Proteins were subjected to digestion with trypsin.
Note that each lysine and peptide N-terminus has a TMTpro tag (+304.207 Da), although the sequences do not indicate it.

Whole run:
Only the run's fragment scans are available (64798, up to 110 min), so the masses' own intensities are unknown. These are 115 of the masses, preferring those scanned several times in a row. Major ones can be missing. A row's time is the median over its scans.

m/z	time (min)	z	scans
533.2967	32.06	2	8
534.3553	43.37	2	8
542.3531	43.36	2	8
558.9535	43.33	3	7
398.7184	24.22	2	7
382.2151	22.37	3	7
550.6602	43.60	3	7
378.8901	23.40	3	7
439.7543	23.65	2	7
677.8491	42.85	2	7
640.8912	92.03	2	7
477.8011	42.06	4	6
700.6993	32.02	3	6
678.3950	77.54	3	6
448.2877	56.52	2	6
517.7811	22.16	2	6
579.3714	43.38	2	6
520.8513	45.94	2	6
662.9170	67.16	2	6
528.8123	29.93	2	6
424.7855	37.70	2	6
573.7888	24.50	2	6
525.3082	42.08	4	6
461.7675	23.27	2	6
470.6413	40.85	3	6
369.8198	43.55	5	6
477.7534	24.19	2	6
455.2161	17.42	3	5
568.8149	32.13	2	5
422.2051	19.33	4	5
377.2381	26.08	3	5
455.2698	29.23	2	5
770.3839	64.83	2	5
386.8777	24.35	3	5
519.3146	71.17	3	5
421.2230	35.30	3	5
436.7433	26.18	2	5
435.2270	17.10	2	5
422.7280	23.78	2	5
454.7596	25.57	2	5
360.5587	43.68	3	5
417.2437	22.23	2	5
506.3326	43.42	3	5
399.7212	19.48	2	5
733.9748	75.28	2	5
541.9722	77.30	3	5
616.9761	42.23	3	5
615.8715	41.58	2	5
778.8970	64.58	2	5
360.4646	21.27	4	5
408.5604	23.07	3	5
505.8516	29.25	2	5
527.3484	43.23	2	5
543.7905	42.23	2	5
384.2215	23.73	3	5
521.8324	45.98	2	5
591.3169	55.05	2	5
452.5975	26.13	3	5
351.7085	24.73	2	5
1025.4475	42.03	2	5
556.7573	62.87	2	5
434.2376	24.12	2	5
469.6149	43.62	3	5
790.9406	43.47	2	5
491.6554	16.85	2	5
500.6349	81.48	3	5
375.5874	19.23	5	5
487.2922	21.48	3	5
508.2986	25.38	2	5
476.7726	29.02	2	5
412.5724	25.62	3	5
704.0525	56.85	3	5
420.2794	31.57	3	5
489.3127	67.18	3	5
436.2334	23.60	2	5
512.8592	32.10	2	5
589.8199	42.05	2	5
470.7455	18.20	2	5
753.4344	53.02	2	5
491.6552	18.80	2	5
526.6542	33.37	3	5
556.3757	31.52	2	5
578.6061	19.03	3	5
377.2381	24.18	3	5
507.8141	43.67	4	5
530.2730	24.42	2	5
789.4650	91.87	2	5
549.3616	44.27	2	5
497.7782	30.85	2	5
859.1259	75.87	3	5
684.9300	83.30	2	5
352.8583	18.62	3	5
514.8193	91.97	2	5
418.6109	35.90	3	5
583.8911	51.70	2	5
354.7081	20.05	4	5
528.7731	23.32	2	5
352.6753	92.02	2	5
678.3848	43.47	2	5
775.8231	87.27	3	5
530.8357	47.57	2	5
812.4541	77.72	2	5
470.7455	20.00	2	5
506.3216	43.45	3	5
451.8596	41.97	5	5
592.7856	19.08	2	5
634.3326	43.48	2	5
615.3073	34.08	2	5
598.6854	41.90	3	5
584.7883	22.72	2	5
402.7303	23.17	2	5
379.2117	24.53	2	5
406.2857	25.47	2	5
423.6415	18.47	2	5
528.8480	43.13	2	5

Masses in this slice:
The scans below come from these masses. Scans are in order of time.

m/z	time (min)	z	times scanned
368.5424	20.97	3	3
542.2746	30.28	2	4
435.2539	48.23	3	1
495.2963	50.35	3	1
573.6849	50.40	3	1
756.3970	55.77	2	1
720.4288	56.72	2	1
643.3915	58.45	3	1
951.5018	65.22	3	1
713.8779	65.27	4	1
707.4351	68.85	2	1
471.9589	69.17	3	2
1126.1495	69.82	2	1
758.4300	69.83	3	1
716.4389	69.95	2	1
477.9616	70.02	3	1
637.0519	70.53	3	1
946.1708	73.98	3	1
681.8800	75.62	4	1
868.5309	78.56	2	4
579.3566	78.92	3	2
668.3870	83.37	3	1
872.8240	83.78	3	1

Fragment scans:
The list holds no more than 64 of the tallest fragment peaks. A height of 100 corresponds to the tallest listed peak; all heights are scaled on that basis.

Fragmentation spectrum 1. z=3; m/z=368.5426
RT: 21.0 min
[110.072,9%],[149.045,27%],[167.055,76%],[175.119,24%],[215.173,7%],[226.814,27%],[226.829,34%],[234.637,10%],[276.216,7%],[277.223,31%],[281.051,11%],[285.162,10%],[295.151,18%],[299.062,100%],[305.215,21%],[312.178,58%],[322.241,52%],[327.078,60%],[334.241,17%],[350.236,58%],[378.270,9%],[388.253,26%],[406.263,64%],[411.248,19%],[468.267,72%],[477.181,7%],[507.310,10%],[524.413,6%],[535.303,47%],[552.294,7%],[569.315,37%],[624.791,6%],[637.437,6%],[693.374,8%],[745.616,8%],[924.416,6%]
Fragment ions:
  175.12 y1 +R
  312.18 y2 +H
  411.25 y3 +V
  468.27 y4 +G
  234.64 y4++
  569.32 y5 +T
  285.16 y5++
  406.26 b1 +T
  535.30 b2 +E
  693.37 b4 +TG
  295.15 y2-NH3
  552.29 y5-NH3
  378.27 a1
  507.31 a2
  110.07 H immonium
  305.22 cleaved tag
Top candidate: TETGVHR 0.99

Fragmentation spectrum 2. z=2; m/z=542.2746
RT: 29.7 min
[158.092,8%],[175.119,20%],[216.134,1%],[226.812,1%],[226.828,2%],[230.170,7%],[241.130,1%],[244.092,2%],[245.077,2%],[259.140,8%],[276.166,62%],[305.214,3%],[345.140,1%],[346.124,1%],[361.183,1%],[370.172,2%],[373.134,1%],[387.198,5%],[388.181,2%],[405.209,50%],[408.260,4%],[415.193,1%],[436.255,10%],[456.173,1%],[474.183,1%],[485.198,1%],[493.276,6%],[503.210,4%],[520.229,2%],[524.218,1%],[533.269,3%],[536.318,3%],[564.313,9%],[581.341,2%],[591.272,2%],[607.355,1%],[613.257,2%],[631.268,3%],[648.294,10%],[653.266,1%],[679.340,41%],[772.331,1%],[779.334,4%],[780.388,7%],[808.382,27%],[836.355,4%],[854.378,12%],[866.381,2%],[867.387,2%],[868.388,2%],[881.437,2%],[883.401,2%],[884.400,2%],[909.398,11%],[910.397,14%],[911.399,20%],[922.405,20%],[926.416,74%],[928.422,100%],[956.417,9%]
Fragment ions:
  175.12 y1 +R
  276.17 y2 +T
  405.21 y3 +E
  591.27 y5 +AD
  648.29 y6 +G
  436.26 b1 +M
  493.28 b2 +G
  564.31 b3 +A
  679.34 b4 +D
  808.38 b5 +E
  158.09 y1-NH3
  259.14 y2-NH3
  387.20 y3-H2O
  388.18 y3-NH3
  503.21 y4-NH3
  631.27 y6-NH3
  408.26 a1
  536.32 a3
  780.39 a5
  533.27 precursor-H2O++
  244.09 int. GAD
  245.08 int. DE
  346.12 int. DET
  373.13 int. GADE
  305.21 cleaved tag
Top candidate: MGADETR 0.99

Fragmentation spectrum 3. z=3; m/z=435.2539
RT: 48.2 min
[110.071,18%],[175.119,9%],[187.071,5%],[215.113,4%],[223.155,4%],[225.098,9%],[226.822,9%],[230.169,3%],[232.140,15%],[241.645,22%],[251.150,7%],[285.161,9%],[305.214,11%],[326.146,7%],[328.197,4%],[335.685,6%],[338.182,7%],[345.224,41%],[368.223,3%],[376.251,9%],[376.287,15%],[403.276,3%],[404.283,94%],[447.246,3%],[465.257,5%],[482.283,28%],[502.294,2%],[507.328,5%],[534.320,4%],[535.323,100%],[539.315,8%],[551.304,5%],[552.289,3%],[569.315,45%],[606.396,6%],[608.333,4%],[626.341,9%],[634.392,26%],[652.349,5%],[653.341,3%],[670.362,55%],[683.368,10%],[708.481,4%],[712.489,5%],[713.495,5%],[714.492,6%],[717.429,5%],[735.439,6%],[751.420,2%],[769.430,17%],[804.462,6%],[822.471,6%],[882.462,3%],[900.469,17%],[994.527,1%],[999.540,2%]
Fragment ions:
  175.12 y1 +R
  232.14 y2 +G
  345.22 y3 +L
  482.28 y4 +H
  241.65 y4++
  569.32 y5 +S
  285.16 y5++
  670.36 y6 +T
  335.69 y6++
  769.43 y7 +V
  900.47 y8 +M
  404.28 b1 +V
  535.32 b2 +M
  634.39 b3 +V
  735.44 b4 +T
  822.47 b5 +S
  215.11 y2-NH3
  328.20 y3-NH3
  465.26 y4-NH3
  551.30 y5-H2O
  552.29 y5-NH3
  652.35 y6-H2O
  653.34 y6-NH3
  751.42 y7-H2O
  882.46 y8-H2O
  717.43 b4-H2O
  804.46 b5-H2O
  376.29 a1
  507.33 a2
  606.40 a3
  223.16 int. HL-CO
  225.10 int. SH
  251.15 int. HL
  326.15 int. TSH
  338.18 int. SHL
  110.07 H immonium
  305.21 cleaved tag
Top candidate: VMVTSHLGR 0.99

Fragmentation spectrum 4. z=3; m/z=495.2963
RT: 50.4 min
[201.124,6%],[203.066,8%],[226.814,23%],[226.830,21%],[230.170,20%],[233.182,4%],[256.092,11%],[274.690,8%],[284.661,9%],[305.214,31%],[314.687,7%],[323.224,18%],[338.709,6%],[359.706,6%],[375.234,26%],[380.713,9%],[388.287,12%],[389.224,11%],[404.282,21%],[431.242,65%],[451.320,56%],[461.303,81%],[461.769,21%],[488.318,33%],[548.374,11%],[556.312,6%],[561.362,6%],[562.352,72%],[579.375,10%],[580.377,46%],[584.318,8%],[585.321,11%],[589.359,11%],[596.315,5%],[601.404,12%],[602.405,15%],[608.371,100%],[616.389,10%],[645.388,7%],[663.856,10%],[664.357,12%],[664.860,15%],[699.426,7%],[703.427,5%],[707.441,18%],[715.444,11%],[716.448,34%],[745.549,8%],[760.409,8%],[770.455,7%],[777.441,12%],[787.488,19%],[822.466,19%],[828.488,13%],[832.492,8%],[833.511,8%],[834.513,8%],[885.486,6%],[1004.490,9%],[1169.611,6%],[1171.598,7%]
Fragment ions: no ion series assigned
Top candidate: unknown

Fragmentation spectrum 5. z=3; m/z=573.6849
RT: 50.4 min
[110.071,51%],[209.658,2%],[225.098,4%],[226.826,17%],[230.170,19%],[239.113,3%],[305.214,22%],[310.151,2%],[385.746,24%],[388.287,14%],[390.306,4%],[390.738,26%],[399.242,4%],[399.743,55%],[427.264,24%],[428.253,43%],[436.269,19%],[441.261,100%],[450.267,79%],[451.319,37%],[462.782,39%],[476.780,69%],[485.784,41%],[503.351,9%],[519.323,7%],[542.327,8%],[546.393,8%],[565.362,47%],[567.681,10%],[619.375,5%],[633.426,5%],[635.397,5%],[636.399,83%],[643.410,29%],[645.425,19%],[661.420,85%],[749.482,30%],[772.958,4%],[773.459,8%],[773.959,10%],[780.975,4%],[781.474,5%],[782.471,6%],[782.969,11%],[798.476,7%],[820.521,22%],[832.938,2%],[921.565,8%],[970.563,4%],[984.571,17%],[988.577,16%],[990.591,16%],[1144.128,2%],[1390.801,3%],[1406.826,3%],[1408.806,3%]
Fragment ions:
  451.32 y1 +K
  565.36 y2 +N
  636.40 y3 +A
  749.48 y4 +I
  820.52 y5 +A
  921.57 y6 +T
  661.42 b4
  798.48 b5 +H
  399.74 b5++
  450.27 b6++ +T
  970.56 b7 +A
  485.78 b7++
  542.33 b8++ +I
  619.38 y3-NH3
  643.41 b4-H2O
  390.74 b5-H2O++
  441.26 b6-H2O++
  476.78 b7-H2O++
  390.31 a1
  546.39 a3
  633.43 a4
  567.68 precursor-H2O+++
  225.10 int. SH
  239.11 int. HT
  310.15 int. HTA
  110.07 H immonium
  305.21 cleaved tag
Top candidate: LGVSHTAIANK 0.99

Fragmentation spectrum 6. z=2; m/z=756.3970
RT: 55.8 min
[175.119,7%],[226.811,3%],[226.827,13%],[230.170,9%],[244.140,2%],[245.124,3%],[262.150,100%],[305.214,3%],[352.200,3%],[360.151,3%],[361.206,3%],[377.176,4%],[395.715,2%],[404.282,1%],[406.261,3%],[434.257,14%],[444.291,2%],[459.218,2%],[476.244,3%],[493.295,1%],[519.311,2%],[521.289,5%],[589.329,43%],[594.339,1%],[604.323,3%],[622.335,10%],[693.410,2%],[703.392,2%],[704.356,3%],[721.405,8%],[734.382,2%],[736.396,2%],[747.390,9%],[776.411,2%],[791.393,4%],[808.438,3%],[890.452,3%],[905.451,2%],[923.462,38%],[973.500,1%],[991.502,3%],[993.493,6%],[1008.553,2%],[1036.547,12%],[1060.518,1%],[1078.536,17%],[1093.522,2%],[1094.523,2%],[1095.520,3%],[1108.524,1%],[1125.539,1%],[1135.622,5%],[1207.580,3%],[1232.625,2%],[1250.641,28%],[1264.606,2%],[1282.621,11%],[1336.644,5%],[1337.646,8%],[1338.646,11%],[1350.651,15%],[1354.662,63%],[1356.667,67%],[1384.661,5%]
Fragment ions:
  175.12 y1 +R
  262.15 y2 +S
  377.18 y3 +D
  476.24 y4 +V
  589.33 y5 +I
  704.36 y6 +D
  791.39 y7 +S
  890.45 y8 +V
  991.50 y9 +T
  1078.54 y10 +S
  434.26 b1 +E
  521.29 b2 +S
  622.34 b3 +T
  721.41 b4 +V
  808.44 b5 +S
  923.46 b6 +D
  1036.55 b7 +I
  1135.62 b8 +V
  1250.64 b9 +D
  244.14 y2-H2O
  245.12 y2-NH3
  360.15 y3-NH3
  459.22 y4-NH3
  973.50 y9-H2O
  1060.52 y10-H2O
  604.32 b3-H2O
  703.39 b4-H2O
  905.45 b6-H2O
  1232.63 b9-H2O
  406.26 a1
  493.30 a2
  594.34 a3
  693.41 a4
  1008.55 a7
  747.39 precursor-H2O++
  305.21 cleaved tag
Top candidate: ESTVSDIVDSR 0.99
Further peaks fit a co-eluting peptide: VDQEYEGIVR, 2+, precursor 756.41. Ions: y4 444.29, b2 519.31, y6 736.40, b4 776.41, y8 993.49, y9 1108.52, b7 1125.54

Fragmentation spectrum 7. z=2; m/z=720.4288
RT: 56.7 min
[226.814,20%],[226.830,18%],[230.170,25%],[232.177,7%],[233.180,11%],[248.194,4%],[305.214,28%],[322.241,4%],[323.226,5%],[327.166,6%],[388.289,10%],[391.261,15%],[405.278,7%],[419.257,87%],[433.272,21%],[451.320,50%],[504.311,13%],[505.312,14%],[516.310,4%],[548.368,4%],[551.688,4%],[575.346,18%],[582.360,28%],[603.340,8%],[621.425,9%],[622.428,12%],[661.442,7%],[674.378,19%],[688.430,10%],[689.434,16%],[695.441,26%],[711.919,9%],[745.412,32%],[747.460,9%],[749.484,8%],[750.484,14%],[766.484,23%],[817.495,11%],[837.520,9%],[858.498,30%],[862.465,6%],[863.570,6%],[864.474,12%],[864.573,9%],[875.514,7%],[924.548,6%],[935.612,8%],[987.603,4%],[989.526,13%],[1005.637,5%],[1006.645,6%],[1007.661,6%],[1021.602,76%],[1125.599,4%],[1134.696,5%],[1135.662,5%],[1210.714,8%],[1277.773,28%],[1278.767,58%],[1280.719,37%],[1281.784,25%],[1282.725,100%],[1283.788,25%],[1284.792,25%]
Fragment ions:
  451.32 y1 +K
  582.36 y2 +M
  695.44 y3 +L
  766.48 y4 +A
  837.52 y5 +A
  924.55 y6 +S
  1021.60 y7 +P
  419.26 b1 +N
  516.31 b2 +P
  603.34 b3 +S
  674.38 b4 +A
  745.41 b5 +A
  858.50 b6 +L
  391.26 a1
  575.35 a3
  711.92 precursor-NH3++
  327.17 int. PSAA
  305.21 cleaved tag
Top candidate: NPSAALMK 0.99

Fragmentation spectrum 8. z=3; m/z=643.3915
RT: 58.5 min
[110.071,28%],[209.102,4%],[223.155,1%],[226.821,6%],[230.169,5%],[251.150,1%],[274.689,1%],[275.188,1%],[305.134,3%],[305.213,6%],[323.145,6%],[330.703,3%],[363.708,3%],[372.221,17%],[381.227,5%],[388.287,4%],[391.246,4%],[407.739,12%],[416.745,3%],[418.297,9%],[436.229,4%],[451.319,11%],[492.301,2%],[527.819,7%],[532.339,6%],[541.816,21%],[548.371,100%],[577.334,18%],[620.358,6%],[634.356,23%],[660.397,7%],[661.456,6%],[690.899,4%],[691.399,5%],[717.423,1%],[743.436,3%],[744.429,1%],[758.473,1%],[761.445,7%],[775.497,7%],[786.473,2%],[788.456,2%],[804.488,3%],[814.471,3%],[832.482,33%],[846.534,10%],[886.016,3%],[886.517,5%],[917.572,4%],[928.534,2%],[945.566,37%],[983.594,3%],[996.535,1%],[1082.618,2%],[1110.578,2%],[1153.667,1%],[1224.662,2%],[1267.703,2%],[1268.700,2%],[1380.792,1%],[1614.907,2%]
Fragment ions:
  451.32 y1 +K
  548.37 y2 +P
  274.69 y2++
  661.46 y3 +I
  775.50 y4 +N
  846.53 y5 +A
  983.59 y6 +H
  492.30 y6++
  418.30 b1 +I
  532.34 b2 +N
  660.40 b3 +Q
  761.45 b4 +T
  832.48 b5 +A
  945.57 b6 +L
  1082.62 b7 +H
  541.82 b7++
  1153.67 b8 +A
  577.33 b8++
  1267.70 b9 +N
  634.36 b9++
  1380.79 b10 +I
  690.90 b10++
  758.47 y4-NH3
  743.44 b4-H2O
  814.47 b5-H2O
  928.53 b6-NH3
  804.49 a5
  917.57 a6
  209.10 int. HA
  223.16 int. LH-CO
  251.15 int. LH
  323.15 int. HAN
  436.23 int. LHAN
  110.07 H immonium
  305.21 cleaved tag
  691.40 b10++ M+1
  1268.70 b9 M+1
Top candidate: INQTALHANIPK 0.99

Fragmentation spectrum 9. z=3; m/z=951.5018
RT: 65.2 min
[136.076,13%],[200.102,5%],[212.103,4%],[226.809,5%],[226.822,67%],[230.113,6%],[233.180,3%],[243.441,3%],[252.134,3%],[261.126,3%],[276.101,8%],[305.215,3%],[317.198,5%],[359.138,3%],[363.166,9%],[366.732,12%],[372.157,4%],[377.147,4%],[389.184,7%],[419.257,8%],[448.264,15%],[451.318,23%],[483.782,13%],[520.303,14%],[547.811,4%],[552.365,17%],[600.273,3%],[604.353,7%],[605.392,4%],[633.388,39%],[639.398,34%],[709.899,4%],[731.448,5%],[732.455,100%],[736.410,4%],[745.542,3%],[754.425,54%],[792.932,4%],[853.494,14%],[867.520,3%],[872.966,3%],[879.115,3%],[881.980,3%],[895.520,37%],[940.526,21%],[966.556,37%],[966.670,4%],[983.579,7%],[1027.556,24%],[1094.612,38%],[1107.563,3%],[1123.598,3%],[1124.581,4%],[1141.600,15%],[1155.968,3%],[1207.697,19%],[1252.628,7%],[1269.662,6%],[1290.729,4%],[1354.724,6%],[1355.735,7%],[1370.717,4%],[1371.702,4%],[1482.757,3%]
Fragment ions:
  451.32 y1 +K
  552.37 y2 +T
  639.40 y3 +S
  754.43 y4 +D
  853.49 y5 +V
  940.53 y6 +S
  1027.56 y7 +S
  1141.60 y8 +N
  1269.66 y9 +Q
  1370.72 y10 +T
  419.26 b1 +N
  520.30 b2 +T
  633.39 b3 +L
  732.46 b4 +V
  895.52 b5 +Y
  966.56 b6 +A
  1094.61 b7 +Q
  1207.70 b8 +L
  1354.72 b9 +M[Oxidation]
  736.41 y4-H2O
  1123.60 y8-H2O
  1124.58 y8-NH3
  1252.63 y9-NH3
  1290.73 b9-CH4SO
  605.39 a3
  867.52 a5
  200.10 int. AQ
  212.10 int. QT-H2O
  230.11 int. QT
  261.13 int. LM[Oxidation]
  276.10 int. M[Oxidation]Q
  359.14 int. M[Oxidation]QT-H2O
  363.17 int. YAQ
  377.15 int. M[Oxidation]QT
  389.18 int. QLM[Oxidation]
  136.08 Y immonium
  305.22 cleaved tag
  1355.74 b9 M+1
Top candidate: NTLVYAQLM[Oxidation]QTQNSSVDSTK 0.99

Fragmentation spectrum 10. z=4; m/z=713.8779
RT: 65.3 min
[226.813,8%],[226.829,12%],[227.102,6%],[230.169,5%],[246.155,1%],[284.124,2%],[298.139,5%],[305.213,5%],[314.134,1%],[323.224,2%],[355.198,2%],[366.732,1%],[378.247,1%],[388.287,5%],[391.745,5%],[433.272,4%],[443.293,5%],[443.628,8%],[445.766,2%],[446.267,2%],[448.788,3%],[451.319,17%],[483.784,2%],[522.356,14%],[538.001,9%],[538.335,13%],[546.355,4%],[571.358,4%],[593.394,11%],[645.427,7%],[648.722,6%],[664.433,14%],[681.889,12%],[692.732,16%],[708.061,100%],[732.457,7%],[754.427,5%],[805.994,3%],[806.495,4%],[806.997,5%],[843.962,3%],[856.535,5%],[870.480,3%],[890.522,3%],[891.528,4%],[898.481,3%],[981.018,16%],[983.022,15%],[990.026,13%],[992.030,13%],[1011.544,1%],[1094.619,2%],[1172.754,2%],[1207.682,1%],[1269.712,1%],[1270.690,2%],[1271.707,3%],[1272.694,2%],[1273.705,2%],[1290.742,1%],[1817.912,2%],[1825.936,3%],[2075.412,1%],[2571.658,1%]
The same neutral mass as scan 9, in a different charge state and at about the same time. Recurring here: that scan's b4, b7, b8, y1 and y4.
Fragment ions:
  451.32 y1 +K
  754.43 y4 +DST
  732.46 b4
  1094.62 b7 +YAQ
  1207.68 b8 +L
  1825.94 b13
  1290.74 b9-CH4SO
  305.21 cleaved tag
Top candidate: NTLVYAQLM[Oxidation]QTQNSSVDSTK 0.90

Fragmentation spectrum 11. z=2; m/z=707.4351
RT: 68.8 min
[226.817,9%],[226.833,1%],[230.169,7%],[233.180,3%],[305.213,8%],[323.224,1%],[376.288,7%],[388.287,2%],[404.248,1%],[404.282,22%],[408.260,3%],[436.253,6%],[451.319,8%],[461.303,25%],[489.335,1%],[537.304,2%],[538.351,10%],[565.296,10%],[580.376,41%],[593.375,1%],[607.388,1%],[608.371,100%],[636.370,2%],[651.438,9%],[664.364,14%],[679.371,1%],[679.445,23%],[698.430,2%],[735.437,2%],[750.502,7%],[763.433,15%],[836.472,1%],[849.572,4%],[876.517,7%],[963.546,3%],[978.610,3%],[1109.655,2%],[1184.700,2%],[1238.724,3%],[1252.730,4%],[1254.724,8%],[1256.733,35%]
Fragment ions:
  451.32 y1 +K
  538.35 y2 +S
  651.44 y3 +L
  750.50 y4 +V
  849.57 y5 +V
  978.61 y6 +E
  436.25 b1 +M
  565.30 b2 +E
  664.36 b3 +V
  763.43 b4 +V
  876.52 b5 +L
  963.55 b6 +S
  408.26 a1
  537.30 a2
  636.37 a3
  735.44 a4
  698.43 precursor-H2O++
  305.21 cleaved tag
Top candidate: MEVVLSK 0.99

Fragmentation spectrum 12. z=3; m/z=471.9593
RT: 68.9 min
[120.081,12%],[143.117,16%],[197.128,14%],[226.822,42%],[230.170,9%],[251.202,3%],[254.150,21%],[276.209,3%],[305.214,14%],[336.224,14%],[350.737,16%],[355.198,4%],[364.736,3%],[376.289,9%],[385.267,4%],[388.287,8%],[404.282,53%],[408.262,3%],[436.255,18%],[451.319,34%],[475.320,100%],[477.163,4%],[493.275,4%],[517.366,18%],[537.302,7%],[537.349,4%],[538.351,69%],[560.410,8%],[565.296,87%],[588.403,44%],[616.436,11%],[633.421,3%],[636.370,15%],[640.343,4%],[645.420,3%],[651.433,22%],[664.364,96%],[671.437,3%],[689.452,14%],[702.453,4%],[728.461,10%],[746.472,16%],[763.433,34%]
Same neutral mass as scan 11, at another charge and at about the same time. The peaks in common include that scan's b1, b2, b3, b4, y1, y2 and y3.
Fragment ions:
  451.32 y1 +K
  538.35 y2 +S
  651.43 y3 +L
  436.26 b1 +M
  565.30 b2 +E
  664.36 b3 +V
  763.43 b4 +V
  633.42 y3-H2O
  408.26 a1
  537.30 a2
  636.37 a3
  305.21 cleaved tag
Top candidate: MEVVLSK 0.98

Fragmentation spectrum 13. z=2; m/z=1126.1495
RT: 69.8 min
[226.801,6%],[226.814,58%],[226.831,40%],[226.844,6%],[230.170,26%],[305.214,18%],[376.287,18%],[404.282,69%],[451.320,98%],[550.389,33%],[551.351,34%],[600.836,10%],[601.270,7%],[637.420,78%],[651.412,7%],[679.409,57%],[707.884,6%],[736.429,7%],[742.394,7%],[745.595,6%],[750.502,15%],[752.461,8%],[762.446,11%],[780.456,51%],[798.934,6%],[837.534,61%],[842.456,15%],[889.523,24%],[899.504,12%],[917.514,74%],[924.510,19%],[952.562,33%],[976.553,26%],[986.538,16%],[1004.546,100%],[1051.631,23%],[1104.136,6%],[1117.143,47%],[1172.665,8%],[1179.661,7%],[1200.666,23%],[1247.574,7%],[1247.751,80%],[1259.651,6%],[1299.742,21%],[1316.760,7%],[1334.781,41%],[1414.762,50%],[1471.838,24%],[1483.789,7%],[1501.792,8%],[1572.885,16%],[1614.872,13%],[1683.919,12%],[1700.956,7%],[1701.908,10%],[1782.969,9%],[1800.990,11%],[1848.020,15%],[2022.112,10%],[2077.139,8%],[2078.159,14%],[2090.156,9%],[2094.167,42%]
Fragment ions:
  451.32 y1 +K
  550.39 y2 +V
  637.42 y3 +S
  750.50 y4 +I
  837.53 y5 +S
  952.56 y6 +D
  1051.63 y7 +V
  1247.75 y9 +PV
  1334.78 y10 +S
  1471.84 y11 +H
  736.43 y11++
  1572.89 y12 +T
  1700.96 y13 +Q
  1848.02 y14 +F
  924.51 y14++
  404.28 b1 +V
  551.35 b2 +F
  679.41 b3 +Q
  780.46 b4 +T
  917.51 b5 +H
  1004.55 b6 +S
  1200.67 b8 +PV
  600.84 b8++
  1299.74 b9 +V
  1414.76 b10 +D
  707.88 b10++
  1501.79 b11 +S
  1614.87 b12 +I
  1701.91 b13 +S
  1800.99 b14 +V
  1316.76 y10-H2O
  762.45 b4-H2O
  899.50 b5-H2O
  986.54 b6-H2O
  1483.79 b11-H2O
  742.39 b11-H2O++
  798.93 b12-H2O++
  842.46 b13-H2O++
  1782.97 b14-H2O
  376.29 a1
  651.41 a3
  752.46 a4
  889.52 a5
  976.55 a6
  1172.67 a8
  1117.14 precursor-H2O++
  305.21 cleaved tag
Top candidate: VFQTHSPVVDSISVK 0.99

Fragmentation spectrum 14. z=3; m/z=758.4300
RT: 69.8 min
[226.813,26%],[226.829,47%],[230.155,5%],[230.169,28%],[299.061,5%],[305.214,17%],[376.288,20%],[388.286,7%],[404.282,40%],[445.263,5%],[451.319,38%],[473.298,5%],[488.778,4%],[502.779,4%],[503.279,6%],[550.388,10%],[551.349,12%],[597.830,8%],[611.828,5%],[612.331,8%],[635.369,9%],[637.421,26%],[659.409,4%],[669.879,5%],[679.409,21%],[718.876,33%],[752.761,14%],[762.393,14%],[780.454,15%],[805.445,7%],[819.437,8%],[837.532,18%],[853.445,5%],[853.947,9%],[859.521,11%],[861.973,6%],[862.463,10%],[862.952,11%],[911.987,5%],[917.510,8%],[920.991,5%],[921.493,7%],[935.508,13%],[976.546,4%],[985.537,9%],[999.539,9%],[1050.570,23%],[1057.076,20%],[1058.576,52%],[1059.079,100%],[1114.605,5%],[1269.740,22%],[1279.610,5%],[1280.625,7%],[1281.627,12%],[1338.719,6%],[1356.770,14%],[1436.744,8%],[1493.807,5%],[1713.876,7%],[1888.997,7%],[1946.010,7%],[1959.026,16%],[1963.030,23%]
Against scan 13, the neutral mass is about 21.98 Da heavier. Shared peaks include that scan's b2, b3, b4, b5, y1, y2, y3 and y5. Moved by the same mass, divided by the ion's charge: scan 13's b10 to 1436.74, b10++ to 718.88, y9 to 1269.74, y10 to 1356.77, y11 to 1493.81.
Fragment ions:
  451.32 y1 +K
  550.39 y2 +V
  637.42 y3 +S
  837.53 y5 +SI
  1269.74 y9
  635.37 y9++
  1356.77 y10 +S
  1493.81 y11 +H
  861.97 y13++ +QT
  935.51 y14++ +F
  404.28 b1 +V
  551.35 b2 +F
  679.41 b3 +Q
  780.45 b4 +T
  917.51 b5 +H
  502.78 b6++ +S
  1436.74 b10
  718.88 b10++
  762.39 b11++ +S
  862.46 b13++ +IS
  911.99 b14++ +V
  669.88 y10-H2O++
  853.45 b13-H2O++
  853.95 b13-NH3++
  376.29 a1
  752.76 precursor-NH3+++
  305.21 cleaved tag
Top candidate: VFQTHSPVVDSISVK with a sodium ion in place of a proton (+21.982 Da); the site is not settled 0.90

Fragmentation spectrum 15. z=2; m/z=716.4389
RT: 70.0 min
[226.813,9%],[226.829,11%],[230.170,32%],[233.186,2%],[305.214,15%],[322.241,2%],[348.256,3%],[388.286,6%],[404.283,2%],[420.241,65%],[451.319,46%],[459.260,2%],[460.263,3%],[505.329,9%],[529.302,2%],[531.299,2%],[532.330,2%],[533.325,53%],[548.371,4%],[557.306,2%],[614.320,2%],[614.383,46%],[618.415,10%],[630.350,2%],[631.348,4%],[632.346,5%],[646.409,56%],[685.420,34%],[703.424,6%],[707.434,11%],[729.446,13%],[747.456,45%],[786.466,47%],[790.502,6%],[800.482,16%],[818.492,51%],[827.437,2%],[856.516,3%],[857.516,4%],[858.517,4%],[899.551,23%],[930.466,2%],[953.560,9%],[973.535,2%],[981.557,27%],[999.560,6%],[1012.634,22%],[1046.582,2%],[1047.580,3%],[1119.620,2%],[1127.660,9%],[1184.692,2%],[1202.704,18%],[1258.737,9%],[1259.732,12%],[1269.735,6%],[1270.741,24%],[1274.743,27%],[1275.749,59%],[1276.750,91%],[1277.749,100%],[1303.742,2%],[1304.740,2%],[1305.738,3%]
Fragment ions:
  451.32 y1 +K
  614.38 y2 +Y
  685.42 y3 +A
  786.47 y4 +T
  899.55 y5 +L
  1012.63 y6 +L
  420.24 b1 +D
  533.33 b2 +L
  646.41 b3 +L
  747.46 b4 +T
  818.49 b5 +A
  981.56 b6 +Y
  729.45 b4-H2O
  800.48 b5-H2O
  505.33 a2
  618.42 a3
  790.50 a5
  953.56 a6
  707.43 precursor-H2O++
  305.21 cleaved tag
Top candidate: DLLTAYK 0.99

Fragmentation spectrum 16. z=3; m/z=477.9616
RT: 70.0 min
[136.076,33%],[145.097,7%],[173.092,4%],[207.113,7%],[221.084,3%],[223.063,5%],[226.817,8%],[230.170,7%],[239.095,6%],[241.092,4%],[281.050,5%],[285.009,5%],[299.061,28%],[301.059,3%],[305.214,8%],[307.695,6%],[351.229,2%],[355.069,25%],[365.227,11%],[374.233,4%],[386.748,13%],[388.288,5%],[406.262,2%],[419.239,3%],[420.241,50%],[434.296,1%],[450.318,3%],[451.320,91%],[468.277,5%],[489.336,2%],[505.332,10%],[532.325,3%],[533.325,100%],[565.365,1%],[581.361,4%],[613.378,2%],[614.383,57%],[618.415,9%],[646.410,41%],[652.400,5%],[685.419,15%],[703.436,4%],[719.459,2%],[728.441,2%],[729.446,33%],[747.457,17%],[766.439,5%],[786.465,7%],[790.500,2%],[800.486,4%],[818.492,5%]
The same neutral mass as scan 15, at another charge and at about the same time. Recurring here: scan 15's b2, b3, b4, b5, y1, y2, y3 and y4.
Fragment ions:
  451.32 y1 +K
  614.38 y2 +Y
  307.70 y2++
  685.42 y3 +A
  786.47 y4 +T
  420.24 b1 +D
  533.33 b2 +L
  646.41 b3 +L
  747.46 b4 +T
  818.49 b5 +A
  434.30 y1-NH3
  729.45 b4-H2O
  800.49 b5-H2O
  505.33 a2
  618.42 a3
  719.46 a4
  790.50 a5
  145.10 int. TA-CO
  173.09 int. TA
  136.08 Y immonium
  305.21 cleaved tag
Top candidate: DLLTAYK 0.99

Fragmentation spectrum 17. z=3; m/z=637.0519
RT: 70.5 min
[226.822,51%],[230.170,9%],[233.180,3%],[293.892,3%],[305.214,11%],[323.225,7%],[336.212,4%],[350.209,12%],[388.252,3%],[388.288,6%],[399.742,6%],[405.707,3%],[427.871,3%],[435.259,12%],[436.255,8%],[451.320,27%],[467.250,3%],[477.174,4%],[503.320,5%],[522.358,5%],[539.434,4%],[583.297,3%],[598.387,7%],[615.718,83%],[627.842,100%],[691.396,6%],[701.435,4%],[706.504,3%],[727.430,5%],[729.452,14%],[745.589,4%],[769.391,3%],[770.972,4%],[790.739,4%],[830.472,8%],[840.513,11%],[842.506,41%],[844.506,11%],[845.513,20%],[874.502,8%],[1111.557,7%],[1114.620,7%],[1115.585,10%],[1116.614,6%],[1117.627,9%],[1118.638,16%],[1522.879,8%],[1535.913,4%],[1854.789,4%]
Fragment ions: no ion series assigned
Top candidate: unassigned

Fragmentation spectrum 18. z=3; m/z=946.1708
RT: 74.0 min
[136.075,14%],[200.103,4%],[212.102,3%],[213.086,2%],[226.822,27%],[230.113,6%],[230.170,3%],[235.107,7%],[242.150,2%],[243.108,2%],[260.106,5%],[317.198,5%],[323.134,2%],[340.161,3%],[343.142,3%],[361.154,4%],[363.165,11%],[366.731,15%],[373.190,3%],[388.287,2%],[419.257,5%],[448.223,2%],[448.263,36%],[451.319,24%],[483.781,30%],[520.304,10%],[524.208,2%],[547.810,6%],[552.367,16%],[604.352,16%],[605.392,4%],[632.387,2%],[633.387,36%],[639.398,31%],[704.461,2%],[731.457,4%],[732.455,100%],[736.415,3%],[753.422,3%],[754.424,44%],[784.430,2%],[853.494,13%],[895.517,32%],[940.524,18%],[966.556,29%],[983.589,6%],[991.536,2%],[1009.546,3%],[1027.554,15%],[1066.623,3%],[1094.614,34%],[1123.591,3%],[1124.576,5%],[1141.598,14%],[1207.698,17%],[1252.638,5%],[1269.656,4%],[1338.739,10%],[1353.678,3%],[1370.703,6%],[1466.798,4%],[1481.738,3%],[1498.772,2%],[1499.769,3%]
Against scan 10, this peptide measures about 15.99 Da lighter. Shared peaks include that scan's b4, b7, b8, y1 and y4.
Fragment ions:
  451.32 y1 +K
  552.37 y2 +T
  639.40 y3 +S
  754.42 y4 +D
  853.49 y5 +V
  940.52 y6 +S
  1027.55 y7 +S
  1141.60 y8 +N
  1269.66 y9 +Q
  1370.70 y10 +T
  1498.77 y11 +Q
  419.26 b1 +N
  520.30 b2 +T
  633.39 b3 +L
  732.46 b4 +V
  895.52 b5 +Y
  966.56 b6 +A
  1094.61 b7 +Q
  1207.70 b8 +L
  1338.74 b9 +M
  1466.80 b10 +Q
  736.42 y4-H2O
  1009.55 y7-H2O
  1123.59 y8-H2O
  1124.58 y8-NH3
  1252.64 y9-NH3
  1353.68 y10-NH3
  1481.74 y11-NH3
  605.39 a3
  704.46 a4
  1066.62 a7
  200.10 int. AQ
  212.10 int. QT-H2O
  230.11 int. QT
  235.11 int. YA
  242.15 int. QL
  243.11 int. QN
  260.11 int. MQ
  343.14 int. MQT-H2O
  361.15 int. MQT
  363.17 int. YAQ
  373.19 int. QLM
  136.08 Y immonium
  1499.77 y11 M+1
Top candidate: NTLVYAQLMQTQNSSVDSTK 0.99

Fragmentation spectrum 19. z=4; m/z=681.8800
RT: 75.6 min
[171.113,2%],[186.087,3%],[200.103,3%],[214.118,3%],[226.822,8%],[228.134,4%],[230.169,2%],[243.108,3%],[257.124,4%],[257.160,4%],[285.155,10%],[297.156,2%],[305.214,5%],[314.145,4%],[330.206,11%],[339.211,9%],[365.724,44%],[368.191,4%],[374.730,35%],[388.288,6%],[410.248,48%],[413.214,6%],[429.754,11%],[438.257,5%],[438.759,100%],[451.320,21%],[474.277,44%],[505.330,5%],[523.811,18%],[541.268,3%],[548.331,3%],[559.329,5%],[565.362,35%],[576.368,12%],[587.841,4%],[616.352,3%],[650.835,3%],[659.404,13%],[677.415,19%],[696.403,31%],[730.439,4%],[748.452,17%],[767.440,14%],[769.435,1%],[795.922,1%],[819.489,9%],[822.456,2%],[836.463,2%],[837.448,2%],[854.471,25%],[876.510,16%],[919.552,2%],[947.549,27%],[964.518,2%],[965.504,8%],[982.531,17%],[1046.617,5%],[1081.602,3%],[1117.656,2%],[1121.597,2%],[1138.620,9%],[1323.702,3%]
Fragment ions:
  451.32 y1 +K
  565.36 y2 +N
  696.40 y3 +M
  767.44 y4 +A
  854.47 y5 +S
  982.53 y6 +Q
  1081.60 y7 +V
  1138.62 y8 +G
  1323.70 y10 +GQ
  505.33 b2 +SL
  576.37 b3 +A
  677.42 b4 +T
  748.45 b5 +A
  819.49 b6 +A
  876.51 b7 +G
  947.55 b8 +A
  1046.62 b9 +V
  1117.66 b10 +A
  548.33 y2-NH3
  836.46 y5-H2O
  837.45 y5-NH3
  964.52 y6-H2O
  965.50 y6-NH3
  1121.60 y8-NH3
  795.92 y14-NH3++
  659.40 b4-H2O
  730.44 b5-H2O
  919.55 a8
  171.11 int. AV
  186.09 int. GQ
  200.10 int. AAG
  214.12 int. GGV
  228.13 int. VQ
  243.11 int. GQG
  257.12 int. AGQ
  285.16 int. QGV
  314.15 int. AGQG
  413.21 int. QGVQ
  305.21 cleaved tag
Top candidate: SLATAAGAVAGGVAGQGVQSAMNK 0.99

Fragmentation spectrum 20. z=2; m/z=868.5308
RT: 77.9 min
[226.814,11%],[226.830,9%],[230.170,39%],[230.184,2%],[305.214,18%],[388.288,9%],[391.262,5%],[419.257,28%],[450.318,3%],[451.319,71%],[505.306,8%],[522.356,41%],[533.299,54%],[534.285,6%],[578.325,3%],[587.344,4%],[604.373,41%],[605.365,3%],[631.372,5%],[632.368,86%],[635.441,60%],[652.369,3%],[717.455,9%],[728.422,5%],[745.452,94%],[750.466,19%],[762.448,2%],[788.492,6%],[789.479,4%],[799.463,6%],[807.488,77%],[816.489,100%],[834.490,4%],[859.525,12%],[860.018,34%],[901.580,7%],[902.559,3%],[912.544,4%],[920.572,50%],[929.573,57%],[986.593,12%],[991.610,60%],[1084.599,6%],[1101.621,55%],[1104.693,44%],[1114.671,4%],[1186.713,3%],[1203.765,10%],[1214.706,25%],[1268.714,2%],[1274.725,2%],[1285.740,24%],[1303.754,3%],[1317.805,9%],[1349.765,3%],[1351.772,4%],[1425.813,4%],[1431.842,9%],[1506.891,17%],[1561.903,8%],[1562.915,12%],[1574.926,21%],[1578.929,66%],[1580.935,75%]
Fragment ions:
  451.32 y1 +K
  522.36 y2 +A
  635.44 y3 +L
  750.47 y4 +D
  807.49 y5 +G
  920.57 y6 +L
  991.61 y7 +A
  1104.69 y8 +L
  1203.77 y9 +V
  1317.81 y10 +N
  419.26 b1 +N
  533.30 b2 +N
  632.37 b3 +V
  745.45 b4 +L
  816.49 b5 +A
  929.57 b6 +L
  986.59 b7 +G
  1101.62 b8 +D
  1214.71 b9 +L
  1285.74 b10 +A
  789.48 y5-H2O
  902.56 y6-H2O
  728.42 b4-NH3
  799.46 b5-NH3
  912.54 b6-NH3
  1084.60 b8-NH3
  1268.71 b10-NH3
  391.26 a1
  505.31 a2
  604.37 a3
  717.46 a4
  788.49 a5
  901.58 a6
  1186.71 a9
  859.53 precursor-H2O++
  860.02 precursor-NH3++
  305.21 cleaved tag
Top candidate: NNVLALGDLAK 0.99

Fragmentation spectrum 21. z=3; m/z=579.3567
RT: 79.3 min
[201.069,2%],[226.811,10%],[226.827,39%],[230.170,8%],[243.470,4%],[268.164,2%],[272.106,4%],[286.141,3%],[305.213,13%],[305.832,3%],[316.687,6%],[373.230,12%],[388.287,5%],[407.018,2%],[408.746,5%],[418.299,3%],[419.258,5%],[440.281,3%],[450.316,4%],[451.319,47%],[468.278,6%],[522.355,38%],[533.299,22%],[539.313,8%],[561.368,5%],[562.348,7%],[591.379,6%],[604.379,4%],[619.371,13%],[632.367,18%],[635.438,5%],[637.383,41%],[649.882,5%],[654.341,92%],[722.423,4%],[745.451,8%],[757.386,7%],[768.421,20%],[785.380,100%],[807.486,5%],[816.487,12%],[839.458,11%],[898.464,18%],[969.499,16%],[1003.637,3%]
Same neutral mass as scan 20, at another charge. The peaks in common include scan 20's b2, b3, b4, b5, y1, y2, y3 and y5.
Fragment ions:
  451.32 y1 +K
  522.36 y2 +A
  635.44 y3 +L
  807.49 y5 +GD
  419.26 b1 +N
  533.30 b2 +N
  632.37 b3 +V
  745.45 b4 +L
  816.49 b5 +A
  286.14 int. LGD
  305.21 cleaved tag
Top candidate: NNVLALGDLAK 0.99

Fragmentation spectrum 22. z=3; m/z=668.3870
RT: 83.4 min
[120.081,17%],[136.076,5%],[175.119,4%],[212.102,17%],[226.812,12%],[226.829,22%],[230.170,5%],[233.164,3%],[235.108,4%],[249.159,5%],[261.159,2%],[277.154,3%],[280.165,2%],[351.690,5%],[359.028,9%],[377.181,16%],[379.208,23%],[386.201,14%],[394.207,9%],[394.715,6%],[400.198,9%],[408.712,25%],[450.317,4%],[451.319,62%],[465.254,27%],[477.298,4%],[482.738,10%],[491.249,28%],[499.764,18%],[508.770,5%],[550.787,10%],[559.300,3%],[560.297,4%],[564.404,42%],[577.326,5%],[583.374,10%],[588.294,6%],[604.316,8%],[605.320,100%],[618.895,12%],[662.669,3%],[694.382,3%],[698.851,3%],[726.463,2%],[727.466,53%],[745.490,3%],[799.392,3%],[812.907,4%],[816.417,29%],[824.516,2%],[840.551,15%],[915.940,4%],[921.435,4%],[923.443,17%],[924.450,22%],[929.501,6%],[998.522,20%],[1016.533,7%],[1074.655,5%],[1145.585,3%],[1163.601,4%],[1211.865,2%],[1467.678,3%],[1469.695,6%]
Fragment ions:
  451.32 y1 +K
  564.40 y2 +L
  727.47 y3 +Y
  840.55 y4 +I
  1074.66 y6 +SF
  605.32 b3 +EGN
  816.42 b5 +PN
  929.50 b6 +L
  1016.53 b7 +S
  1163.60 b8 +F
  588.29 b3-NH3
  799.39 b5-NH3
  998.52 b7-H2O
  1145.59 b8-H2O
  577.33 a3
  212.10 int. NP
  233.16 int. FI-CO
  235.11 int. SF
  249.16 int. IY-CO
  261.16 int. FI
  277.15 int. IY
  120.08 F immonium
  136.08 Y immonium
Top candidate: EGNPNLSFIYLK 0.99

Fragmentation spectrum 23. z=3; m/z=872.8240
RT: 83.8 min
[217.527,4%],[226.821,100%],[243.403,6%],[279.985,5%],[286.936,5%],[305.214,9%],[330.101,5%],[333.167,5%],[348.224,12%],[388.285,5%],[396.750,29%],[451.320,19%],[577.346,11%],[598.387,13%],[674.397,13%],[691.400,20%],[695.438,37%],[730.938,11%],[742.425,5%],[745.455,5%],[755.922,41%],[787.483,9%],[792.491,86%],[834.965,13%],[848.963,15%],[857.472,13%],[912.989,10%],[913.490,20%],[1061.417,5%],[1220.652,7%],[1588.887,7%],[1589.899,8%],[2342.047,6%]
Fragment ions:
  451.32 y1 +K
  598.39 y2 +F
  695.44 y3 +P
  348.22 y3++
  792.49 y4 +P
  396.75 y4++
  577.35 b4++
  691.40 b6++ +ID
  755.92 b7++ +E
  848.96 b8++ +W
  912.99 b9++ +Q
  305.21 cleaved tag
  913.49 b9++ M+1
Top candidate: WKTEIDEWQPPFK 0.99

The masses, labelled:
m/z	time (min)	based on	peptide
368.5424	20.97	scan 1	TETGVHR
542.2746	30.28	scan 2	MGADETR
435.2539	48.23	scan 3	VMVTSHLGR
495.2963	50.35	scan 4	unassigned
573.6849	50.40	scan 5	LGVSHTAIANK
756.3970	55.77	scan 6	ESTVSDIVDSR
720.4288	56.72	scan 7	NPSAALMK
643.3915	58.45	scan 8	INQTALHANIPK
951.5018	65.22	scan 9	NTLVYAQLM[Oxidation]QTQNSSVDSTK
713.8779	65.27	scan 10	NTLVYAQLM[Oxidation]QTQNSSVDSTK
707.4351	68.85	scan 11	MEVVLSK
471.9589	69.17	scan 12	MEVVLSK
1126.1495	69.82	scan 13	VFQTHSPVVDSISVK
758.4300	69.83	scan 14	VFQTHSPVVDSISVK with a sodium ion in place of a proton (+21.982 Da) (unlocalised)
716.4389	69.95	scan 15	DLLTAYK
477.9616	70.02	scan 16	DLLTAYK
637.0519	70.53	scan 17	unassigned
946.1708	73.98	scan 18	NTLVYAQLMQTQNSSVDSTK
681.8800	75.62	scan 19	SLATAAGAVAGGVAGQGVQSAMNK
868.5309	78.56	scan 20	NNVLALGDLAK
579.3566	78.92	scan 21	NNVLALGDLAK
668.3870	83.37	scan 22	EGNPNLSFIYLK
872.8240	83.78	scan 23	WKTEIDEWQPPFK